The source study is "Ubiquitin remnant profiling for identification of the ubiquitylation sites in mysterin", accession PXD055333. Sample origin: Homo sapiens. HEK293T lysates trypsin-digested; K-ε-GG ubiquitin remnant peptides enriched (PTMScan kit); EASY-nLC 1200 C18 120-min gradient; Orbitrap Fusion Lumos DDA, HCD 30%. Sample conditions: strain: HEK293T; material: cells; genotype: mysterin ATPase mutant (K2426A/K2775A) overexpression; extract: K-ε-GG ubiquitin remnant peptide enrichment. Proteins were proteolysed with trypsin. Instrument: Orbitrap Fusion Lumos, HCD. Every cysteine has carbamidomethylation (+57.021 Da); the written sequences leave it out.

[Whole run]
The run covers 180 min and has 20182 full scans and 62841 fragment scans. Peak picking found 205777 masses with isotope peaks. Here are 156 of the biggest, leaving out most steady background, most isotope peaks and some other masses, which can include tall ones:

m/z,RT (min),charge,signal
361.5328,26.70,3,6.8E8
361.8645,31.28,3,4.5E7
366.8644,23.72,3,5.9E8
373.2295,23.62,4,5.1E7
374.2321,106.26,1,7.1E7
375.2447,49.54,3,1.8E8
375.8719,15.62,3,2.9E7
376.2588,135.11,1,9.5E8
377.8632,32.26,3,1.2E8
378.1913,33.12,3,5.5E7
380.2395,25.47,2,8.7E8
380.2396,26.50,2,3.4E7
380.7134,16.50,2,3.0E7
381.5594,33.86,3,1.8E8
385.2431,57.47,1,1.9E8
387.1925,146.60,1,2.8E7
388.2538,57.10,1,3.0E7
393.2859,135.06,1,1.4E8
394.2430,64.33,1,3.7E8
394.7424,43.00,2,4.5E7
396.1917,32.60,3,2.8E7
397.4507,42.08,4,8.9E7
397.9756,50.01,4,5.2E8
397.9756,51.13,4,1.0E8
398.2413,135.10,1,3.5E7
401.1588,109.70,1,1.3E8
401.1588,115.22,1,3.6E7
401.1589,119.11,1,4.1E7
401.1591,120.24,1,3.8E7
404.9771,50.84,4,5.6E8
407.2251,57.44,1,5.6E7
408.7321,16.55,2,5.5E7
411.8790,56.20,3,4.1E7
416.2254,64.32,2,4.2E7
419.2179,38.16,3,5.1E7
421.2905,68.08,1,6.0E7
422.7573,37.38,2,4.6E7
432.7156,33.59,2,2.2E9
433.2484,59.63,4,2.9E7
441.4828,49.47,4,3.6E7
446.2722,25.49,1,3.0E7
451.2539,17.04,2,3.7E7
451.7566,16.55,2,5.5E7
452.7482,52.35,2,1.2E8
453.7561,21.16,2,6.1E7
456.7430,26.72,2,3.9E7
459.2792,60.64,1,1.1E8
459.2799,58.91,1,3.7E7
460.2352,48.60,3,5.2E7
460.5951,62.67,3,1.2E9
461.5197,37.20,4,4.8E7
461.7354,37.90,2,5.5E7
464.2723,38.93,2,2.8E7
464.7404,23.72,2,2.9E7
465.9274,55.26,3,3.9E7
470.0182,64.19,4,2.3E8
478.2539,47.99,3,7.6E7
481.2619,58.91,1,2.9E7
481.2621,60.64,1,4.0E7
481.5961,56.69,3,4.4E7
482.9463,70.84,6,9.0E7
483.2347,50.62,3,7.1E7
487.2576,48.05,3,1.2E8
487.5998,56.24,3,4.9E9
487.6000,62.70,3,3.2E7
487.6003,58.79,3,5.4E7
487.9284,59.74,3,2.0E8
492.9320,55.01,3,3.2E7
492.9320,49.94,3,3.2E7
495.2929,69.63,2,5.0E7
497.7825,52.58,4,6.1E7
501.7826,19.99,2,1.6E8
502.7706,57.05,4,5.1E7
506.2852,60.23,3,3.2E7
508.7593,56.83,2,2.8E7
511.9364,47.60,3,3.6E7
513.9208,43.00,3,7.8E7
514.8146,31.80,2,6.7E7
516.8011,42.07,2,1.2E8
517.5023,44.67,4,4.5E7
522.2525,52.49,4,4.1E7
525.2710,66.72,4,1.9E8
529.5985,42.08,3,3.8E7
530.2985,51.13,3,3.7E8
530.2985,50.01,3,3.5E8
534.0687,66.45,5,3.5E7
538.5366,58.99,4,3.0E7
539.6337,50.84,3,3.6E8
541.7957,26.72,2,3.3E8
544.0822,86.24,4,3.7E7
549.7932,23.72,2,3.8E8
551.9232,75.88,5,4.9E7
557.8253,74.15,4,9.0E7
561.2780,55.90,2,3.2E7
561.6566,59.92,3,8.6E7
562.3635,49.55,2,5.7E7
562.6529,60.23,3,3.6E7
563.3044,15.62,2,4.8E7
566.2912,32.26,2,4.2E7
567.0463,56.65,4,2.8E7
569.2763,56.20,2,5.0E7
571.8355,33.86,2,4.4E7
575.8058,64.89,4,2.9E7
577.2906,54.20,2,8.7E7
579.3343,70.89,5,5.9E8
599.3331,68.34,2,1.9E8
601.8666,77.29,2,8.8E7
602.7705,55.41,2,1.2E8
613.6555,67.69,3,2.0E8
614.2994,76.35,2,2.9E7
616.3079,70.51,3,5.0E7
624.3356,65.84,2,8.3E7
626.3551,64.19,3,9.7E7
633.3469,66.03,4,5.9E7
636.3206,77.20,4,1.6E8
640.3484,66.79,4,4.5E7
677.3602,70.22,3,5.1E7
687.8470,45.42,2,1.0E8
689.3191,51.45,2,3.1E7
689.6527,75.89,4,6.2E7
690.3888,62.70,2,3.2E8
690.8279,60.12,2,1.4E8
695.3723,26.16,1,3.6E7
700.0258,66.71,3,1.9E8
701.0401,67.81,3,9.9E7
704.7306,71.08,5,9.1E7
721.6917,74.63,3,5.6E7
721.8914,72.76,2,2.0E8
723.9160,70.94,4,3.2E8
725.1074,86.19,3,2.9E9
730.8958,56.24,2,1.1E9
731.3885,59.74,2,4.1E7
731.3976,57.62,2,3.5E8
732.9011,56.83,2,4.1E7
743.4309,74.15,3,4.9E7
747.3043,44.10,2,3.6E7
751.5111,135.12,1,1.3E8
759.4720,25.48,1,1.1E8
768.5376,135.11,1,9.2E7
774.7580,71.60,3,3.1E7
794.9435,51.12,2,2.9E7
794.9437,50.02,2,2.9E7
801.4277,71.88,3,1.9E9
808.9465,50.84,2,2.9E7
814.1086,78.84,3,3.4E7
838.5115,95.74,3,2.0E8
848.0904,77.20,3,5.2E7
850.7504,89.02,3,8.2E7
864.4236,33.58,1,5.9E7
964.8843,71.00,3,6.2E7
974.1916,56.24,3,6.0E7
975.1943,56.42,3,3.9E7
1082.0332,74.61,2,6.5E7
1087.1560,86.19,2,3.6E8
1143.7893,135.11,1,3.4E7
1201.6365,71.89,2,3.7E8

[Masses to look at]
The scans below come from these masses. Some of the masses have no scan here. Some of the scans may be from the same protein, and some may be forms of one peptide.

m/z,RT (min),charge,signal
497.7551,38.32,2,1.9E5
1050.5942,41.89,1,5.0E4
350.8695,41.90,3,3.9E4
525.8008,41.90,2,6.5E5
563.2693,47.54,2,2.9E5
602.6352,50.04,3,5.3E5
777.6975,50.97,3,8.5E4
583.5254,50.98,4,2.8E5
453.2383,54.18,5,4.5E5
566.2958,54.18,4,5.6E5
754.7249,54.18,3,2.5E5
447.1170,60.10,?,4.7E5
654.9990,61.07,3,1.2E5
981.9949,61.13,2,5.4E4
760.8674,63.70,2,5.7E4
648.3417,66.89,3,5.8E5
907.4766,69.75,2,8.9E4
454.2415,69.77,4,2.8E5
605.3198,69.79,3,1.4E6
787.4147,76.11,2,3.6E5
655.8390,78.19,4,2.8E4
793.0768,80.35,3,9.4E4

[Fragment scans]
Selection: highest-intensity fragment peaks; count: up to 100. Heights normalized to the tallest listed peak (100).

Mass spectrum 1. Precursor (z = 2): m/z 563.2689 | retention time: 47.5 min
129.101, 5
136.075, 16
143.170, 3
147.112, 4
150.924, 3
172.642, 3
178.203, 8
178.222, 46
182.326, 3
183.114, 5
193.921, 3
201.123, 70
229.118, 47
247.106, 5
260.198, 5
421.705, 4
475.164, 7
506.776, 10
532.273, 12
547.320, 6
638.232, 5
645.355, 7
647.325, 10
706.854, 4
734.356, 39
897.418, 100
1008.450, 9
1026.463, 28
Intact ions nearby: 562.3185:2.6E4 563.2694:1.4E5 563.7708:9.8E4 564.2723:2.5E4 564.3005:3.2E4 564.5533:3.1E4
Assignments: 147.112 y1 | 260.198 y2 | 647.325 y5 | 734.356 y6 | 897.418 y7 | 1026.463 y8 | 229.118 b2 | 129.101 y1-H2O | 1008.450 y8-H2O | 201.123 a2 | 475.164 int(SEEE) | 136.075 immonium Y
Likeliest peptide: VEYSEEELK (confident, 99%)
From: X-ray repair cross-complementing protein 6 (XRCC6, P12956)

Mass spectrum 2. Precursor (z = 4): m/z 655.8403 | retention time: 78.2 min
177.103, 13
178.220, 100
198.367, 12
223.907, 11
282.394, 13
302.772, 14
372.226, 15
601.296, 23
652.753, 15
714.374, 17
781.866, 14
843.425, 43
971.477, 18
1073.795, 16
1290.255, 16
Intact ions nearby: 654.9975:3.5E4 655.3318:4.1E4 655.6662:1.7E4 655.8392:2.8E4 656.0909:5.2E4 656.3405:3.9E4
Assignments: 372.226 y4 | 601.296 y6 | 714.374 y7 | 843.425 y8 | 971.477 y9
Likeliest peptide: DK(+114.04)NSVNFKNIYVLQELDNPGAK (doubtful, 30%) / DKNSVNFK(+114.04)NIYVLQELDNPGAK (doubtful, 30%)
From: X-ray repair cross-complementing protein 6 (XRCC6, P12956), if the peptide is right

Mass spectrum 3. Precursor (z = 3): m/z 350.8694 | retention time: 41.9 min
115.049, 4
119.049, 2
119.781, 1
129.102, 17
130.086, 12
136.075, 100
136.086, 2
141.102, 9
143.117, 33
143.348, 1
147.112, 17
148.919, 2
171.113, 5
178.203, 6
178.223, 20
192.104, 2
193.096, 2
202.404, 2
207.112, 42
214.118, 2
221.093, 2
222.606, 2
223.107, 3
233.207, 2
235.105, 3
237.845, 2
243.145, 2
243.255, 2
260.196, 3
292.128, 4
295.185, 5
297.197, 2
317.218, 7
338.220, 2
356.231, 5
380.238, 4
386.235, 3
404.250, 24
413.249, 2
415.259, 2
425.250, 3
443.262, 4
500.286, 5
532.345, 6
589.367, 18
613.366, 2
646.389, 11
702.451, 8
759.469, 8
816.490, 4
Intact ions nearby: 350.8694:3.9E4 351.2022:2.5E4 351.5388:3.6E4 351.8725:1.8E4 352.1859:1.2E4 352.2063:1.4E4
Assignments: 147.112 y1 | 260.196 y2 | 317.218 y3 | 404.250 y4 | 646.389 y5 | 759.469 y6 | 380.238 y6++ | 816.490 y7 | 235.105 b2 | 292.128 b3 | 129.102 y1-H2O | 130.086 y1-NH3 | 386.235 y4-H2O | 207.112 a2 | 143.117 int(GL-CO) | 171.113 int(GL) | 193.096 int(YG-CO) | 221.093 int(YG) | 413.249 int(GLK(+114.04)) | 425.250 int(LK(+114.04)S-H2O) | 443.262 int(LK(+114.04)S) | 136.075 immonium Y
Likeliest peptide: AYGLK(+114.04)SGLK (confident, 99%)
From: X-ray repair cross-complementing protein 6 (XRCC6, P12956)

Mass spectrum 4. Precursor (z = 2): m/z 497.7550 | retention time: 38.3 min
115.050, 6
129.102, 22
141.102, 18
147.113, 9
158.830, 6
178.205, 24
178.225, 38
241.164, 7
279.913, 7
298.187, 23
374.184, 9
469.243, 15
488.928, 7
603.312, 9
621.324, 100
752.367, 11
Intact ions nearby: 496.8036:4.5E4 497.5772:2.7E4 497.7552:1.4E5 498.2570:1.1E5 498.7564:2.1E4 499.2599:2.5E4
Assignments: 147.113 y1 | 621.324 y5 | 752.367 y6 | 374.184 b2 | 129.102 y1-H2O | 603.312 y5-H2O
Likeliest peptide: K(+114.04)MPFTEK (fairly confident, 95%)
From: X-ray repair cross-complementing protein 6 (XRCC6, P12956)

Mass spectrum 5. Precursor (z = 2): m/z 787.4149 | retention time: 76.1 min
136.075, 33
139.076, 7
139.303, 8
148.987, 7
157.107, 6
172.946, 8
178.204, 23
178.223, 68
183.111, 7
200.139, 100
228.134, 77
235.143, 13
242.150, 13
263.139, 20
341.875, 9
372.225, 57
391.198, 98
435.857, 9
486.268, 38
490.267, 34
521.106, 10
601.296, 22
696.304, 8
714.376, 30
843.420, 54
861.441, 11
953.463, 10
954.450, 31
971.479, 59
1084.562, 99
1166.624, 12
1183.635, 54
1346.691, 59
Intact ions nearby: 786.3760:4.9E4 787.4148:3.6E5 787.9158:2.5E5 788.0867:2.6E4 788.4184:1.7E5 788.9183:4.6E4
Assignments: 372.225 y4 | 486.268 y5 | 601.296 y6 | 714.376 y7 | 843.420 y8 | 971.479 y9 | 1084.562 y10 | 1183.635 y11 | 1346.691 y12 | 228.134 b2 | 391.198 b3 | 490.267 b4 | 953.463 y9-H2O | 954.450 y9-NH3 | 200.139 a2 | 235.143 int(YV-CO) | 242.150 int(LQ) | 263.139 int(YV) | 136.075 immonium Y
Likeliest peptide: NIYVLQELDNPGAK (confident, 99%)
From: X-ray repair cross-complementing protein 6 (XRCC6, P12956)

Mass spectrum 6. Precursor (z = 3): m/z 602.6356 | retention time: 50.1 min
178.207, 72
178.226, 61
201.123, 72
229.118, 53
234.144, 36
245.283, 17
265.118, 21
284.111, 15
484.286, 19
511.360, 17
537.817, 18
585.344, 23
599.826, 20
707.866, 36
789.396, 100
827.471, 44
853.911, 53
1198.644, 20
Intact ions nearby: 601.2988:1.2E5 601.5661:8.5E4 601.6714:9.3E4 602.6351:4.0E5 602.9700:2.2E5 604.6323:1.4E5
Assignments: 234.144 y2 | 484.286 y4 | 585.344 y5 | 827.471 y6 | 1198.644 y9 | 599.826 y9++ | 707.866 y11++ | 789.396 y12++ | 853.911 y13++ | 229.118 b2 | 201.123 a2
Likeliest peptide: VEYSEEELK(+114.04)THISK (confident, 99%)
From: X-ray repair cross-complementing protein 6 (XRCC6, P12956)

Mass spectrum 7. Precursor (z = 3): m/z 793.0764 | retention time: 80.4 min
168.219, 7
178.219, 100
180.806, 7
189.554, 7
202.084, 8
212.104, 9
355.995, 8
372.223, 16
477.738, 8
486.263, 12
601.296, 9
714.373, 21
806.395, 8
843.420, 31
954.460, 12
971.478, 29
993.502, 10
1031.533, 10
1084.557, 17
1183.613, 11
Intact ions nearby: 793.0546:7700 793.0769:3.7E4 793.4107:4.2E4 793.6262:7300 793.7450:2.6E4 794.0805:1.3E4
Relative to scan 5, the neutral mass is about 803.39 Da heavier. The peaks in common include scan 5's y4, y5, y6, y7, y8, y9, y10 and y11. Moved by the same mass: scan 5's b2 to 1031.533 (b8 here).
Assignments: 372.223 y4 | 486.263 y5 | 601.296 y6 | 714.373 y7 | 843.420 y8 | 971.478 y9 | 1084.557 y10 | 1183.613 y11 | 202.084 b2 | 1031.533 b8 | 954.460 y9-NH3 | 477.738 y9-NH3++ | 212.104 int(NP)
Likeliest peptide: NSVNFK(+114.04)NIYVLQELDNPGAK (confident, 99%)
From: X-ray repair cross-complementing protein 6 (XRCC6, P12956)

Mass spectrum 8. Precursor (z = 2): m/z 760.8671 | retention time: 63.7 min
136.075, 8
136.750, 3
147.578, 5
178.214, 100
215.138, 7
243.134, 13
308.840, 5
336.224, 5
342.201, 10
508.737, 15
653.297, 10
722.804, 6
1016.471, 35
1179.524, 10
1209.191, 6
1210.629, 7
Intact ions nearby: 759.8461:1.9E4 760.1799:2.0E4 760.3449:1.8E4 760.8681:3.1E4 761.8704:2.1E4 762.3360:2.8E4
Assignments: 1016.471 y9 | 508.737 y9++ | 1179.524 y10 | 243.134 b2 | 342.201 b3 | 215.138 a2 | 136.075 immonium Y
Likeliest peptide: ELVYPPDYNPEGK (fairly confident, 90%)
From: X-ray repair cross-complementing protein 6 (XRCC6, P12956)

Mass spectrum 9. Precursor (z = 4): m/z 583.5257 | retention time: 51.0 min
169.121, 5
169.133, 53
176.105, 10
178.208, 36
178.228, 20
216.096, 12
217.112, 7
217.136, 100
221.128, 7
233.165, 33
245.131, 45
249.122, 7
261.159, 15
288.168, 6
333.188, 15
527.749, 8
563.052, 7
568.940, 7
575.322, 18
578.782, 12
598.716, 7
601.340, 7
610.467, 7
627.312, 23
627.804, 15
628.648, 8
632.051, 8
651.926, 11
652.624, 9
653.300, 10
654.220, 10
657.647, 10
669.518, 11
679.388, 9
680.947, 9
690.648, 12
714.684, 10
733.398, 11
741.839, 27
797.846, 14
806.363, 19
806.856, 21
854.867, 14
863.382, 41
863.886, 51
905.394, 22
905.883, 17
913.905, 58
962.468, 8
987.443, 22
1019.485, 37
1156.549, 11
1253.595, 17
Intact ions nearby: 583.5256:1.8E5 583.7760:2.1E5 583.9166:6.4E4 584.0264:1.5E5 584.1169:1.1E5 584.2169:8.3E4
Assignments: 333.188 y3 | 575.322 y4 | 288.168 y4++ | 733.398 y6 | 962.468 y8 | 1019.485 y9 | 1156.549 y10 | 578.782 y10++ | 1253.595 y11 | 627.312 y11++ | 741.839 y13++ | 806.363 y14++ | 863.382 y15++ | 913.905 y16++ | 987.443 y17++ | 245.131 b2 | 690.648 b18+++ | 797.846 y14-NH3++ | 854.867 y15-NH3++ | 905.394 y16-NH3++ | 217.136 a2 | 221.128 int(FT-CO) | 233.165 int(LF-CO) | 249.122 int(FT) | 261.159 int(LF) | 863.886 y15++ isotope
Likeliest peptide: IMLFTNEDNPHGNDSAK(+114.04)ASR (confident, 99%)
From: X-ray repair cross-complementing protein 6 (XRCC6, P12956)

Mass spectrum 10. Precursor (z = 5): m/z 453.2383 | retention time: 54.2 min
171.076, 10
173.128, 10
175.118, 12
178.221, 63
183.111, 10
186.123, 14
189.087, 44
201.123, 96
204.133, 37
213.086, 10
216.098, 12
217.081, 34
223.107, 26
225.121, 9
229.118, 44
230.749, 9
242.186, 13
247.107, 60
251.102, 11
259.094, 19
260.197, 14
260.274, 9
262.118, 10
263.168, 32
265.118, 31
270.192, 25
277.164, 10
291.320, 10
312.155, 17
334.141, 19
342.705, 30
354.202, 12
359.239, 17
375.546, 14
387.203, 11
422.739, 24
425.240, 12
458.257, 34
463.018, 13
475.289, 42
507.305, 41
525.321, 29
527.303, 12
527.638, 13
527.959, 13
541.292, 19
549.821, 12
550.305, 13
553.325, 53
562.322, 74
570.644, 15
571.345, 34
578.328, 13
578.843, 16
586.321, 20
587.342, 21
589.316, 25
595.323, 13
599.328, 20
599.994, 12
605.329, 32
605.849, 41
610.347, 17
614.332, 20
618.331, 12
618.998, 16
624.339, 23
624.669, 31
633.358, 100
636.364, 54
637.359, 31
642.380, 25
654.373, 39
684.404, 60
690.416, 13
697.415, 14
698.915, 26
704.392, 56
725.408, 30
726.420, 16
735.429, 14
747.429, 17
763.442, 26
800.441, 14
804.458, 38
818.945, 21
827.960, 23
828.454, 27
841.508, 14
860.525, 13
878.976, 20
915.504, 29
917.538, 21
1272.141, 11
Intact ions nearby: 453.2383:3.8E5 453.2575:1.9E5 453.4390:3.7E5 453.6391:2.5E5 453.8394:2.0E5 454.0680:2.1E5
Assignments: 204.133 y2 | 475.289 y5 | 804.458 y7 | 917.538 y8 | 578.328 y10++ | 642.380 y11++ | 698.915 y12++ | 763.442 y13++ | 827.960 y14++ | 595.323 y15+++ | 624.339 y16+++ | 229.118 b2 | 186.123 y2-H2O | 458.257 y5-NH3 | 633.358 y11-H2O++ | 690.416 y12-NH3++ | 818.945 y14-H2O++ | 201.123 a2 | 624.669 y16+++ isotope | 828.454 y14++ isotope
Likeliest peptide: VEYSEEELKTHISK(+114.04)GTLGK (confident, 98%)
From: X-ray repair cross-complementing protein 6 (XRCC6, P12956)

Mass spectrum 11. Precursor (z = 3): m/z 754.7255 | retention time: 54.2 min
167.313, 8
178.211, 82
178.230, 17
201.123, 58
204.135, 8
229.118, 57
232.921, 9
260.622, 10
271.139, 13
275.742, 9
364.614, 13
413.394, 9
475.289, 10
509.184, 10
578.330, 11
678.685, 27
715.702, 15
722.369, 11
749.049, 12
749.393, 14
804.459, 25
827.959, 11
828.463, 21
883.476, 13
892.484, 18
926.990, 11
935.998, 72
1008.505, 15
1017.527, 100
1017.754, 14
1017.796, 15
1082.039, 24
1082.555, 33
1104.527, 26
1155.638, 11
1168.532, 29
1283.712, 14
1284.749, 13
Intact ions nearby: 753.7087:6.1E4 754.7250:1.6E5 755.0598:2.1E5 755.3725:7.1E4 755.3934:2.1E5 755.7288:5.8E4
The same neutral mass as scan 10, at another charge and at about the same time. The peaks in common include that scan's b2, y2, y5, y7, y10++ and y14++.
Assignments: 204.135 y2 | 475.289 y5 | 804.459 y7 | 1155.638 y10 | 578.330 y10++ | 827.959 y14++ | 892.484 y15++ | 935.998 y16++ | 1017.527 y17++ | 678.685 y17+++ | 1082.039 y18++ | 229.118 b2 | 883.476 y15-H2O++ | 926.990 y16-H2O++ | 201.123 a2 | 749.049 precursor-NH3+++ | 509.184 int(EYSE) | 828.463 y14++ isotope
Likeliest peptide: VEYSEEELKTHISK(+114.04)GTLGK (confident, 98%)
From: X-ray repair cross-complementing protein 6 (XRCC6, P12956)

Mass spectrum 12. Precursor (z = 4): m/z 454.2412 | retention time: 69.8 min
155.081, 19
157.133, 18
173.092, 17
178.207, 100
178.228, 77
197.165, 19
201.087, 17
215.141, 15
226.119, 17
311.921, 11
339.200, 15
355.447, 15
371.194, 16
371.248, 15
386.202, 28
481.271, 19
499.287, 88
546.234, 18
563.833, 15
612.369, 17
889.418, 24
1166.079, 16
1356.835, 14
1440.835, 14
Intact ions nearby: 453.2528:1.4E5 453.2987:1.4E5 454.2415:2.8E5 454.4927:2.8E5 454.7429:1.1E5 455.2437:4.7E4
Assignments: 546.234 y4 | 889.418 y6 | 386.202 b3 | 499.287 b4 | 612.369 b5 | 481.271 b4-H2O | 371.194 int(QEL)
Likeliest peptide: KQELLEALTK(+114.04)HFQD (fairly confident, 90%)
From: X-ray repair cross-complementing protein 6 (XRCC6, P12956)

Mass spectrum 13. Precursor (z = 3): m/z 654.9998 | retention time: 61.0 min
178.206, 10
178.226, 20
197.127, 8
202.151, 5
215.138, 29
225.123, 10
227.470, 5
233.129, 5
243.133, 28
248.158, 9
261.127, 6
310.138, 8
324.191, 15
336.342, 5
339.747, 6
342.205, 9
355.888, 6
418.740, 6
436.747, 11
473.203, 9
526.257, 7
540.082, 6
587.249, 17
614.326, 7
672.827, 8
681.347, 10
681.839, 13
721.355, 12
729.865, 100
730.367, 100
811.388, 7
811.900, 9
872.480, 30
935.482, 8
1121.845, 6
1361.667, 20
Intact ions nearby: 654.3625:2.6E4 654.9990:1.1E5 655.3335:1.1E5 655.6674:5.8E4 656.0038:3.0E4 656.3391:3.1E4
Against scan 8, this peptide measures about 442.26 Da heavier. The peaks in common include that scan's b2 and b3. Shifted by that mass, divided by the ion's charge: scan 8's y9++ to 729.865 (y12++ here).
Assignments: 248.158 y2 | 872.480 y7 | 436.747 y7++ | 1361.667 y11 | 681.347 y11++ | 729.865 y12++ | 811.388 y13++ | 243.133 b2 | 342.205 b3 | 672.827 y11-NH3++ | 721.355 y12-NH3++ | 225.123 b2-H2O | 324.191 b3-H2O | 215.138 a2 | 310.138 int(PPD) | 473.203 int(YPPD) | 526.257 int(PEGK(+114.04)) | 587.249 int(PPDYN) | 730.367 y12++ isotope
Likeliest peptide: ELVYPPDYNPEGK(+114.04)VTK (fairly confident, 85%)
From: X-ray repair cross-complementing protein 6 (XRCC6, P12956)

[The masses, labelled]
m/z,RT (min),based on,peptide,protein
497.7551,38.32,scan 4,K(+114.04)MPFTEK,XRCC6
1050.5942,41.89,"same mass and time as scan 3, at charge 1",AYGLK(+114.04)SGLK,XRCC6
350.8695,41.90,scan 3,AYGLK(+114.04)SGLK,XRCC6
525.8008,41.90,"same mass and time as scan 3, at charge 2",AYGLK(+114.04)SGLK,XRCC6
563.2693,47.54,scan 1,VEYSEEELK,XRCC6
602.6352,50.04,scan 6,VEYSEEELK(+114.04)THISK,XRCC6
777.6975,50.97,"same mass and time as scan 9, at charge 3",IMLFTNEDNPHGNDSAK(+114.04)ASR,XRCC6
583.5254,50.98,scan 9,IMLFTNEDNPHGNDSAK(+114.04)ASR,XRCC6
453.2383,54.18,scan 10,VEYSEEELKTHISK(+114.04)GTLGK,XRCC6
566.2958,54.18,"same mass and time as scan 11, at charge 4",VEYSEEELKTHISK(+114.04)GTLGK,XRCC6
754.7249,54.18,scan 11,VEYSEEELKTHISK(+114.04)GTLGK,XRCC6
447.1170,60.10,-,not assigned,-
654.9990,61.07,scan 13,ELVYPPDYNPEGK(+114.04)VTK,XRCC6
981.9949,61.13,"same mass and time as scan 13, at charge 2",ELVYPPDYNPEGK(+114.04)VTK,XRCC6
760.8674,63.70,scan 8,ELVYPPDYNPEGK,XRCC6
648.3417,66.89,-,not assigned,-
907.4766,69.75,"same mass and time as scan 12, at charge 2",KQELLEALTK(+114.04)HFQD,XRCC6
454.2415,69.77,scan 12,KQELLEALTK(+114.04)HFQD,XRCC6
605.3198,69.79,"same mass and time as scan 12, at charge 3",KQELLEALTK(+114.04)HFQD,XRCC6
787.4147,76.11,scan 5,NIYVLQELDNPGAK,XRCC6
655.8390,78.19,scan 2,DK(+114.04)NSVNFKNIYVLQELDNPGAK (only a guess),"XRCC6, if the peptide is right"
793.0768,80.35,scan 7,NSVNFK(+114.04)NIYVLQELDNPGAK,XRCC6

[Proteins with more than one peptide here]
- Scans 1, 3, 4, 5, 6, 7, 8, 9, 10, 11, 12 and 13: 11 peptides of X-ray repair cross-complementing protein 6 (XRCC6, P12956). These scans cover residues 95-114, 166-185, 445-451, 527-542, 557-575 and 587-609 of its 609 residues. Scan 2 may belong here too.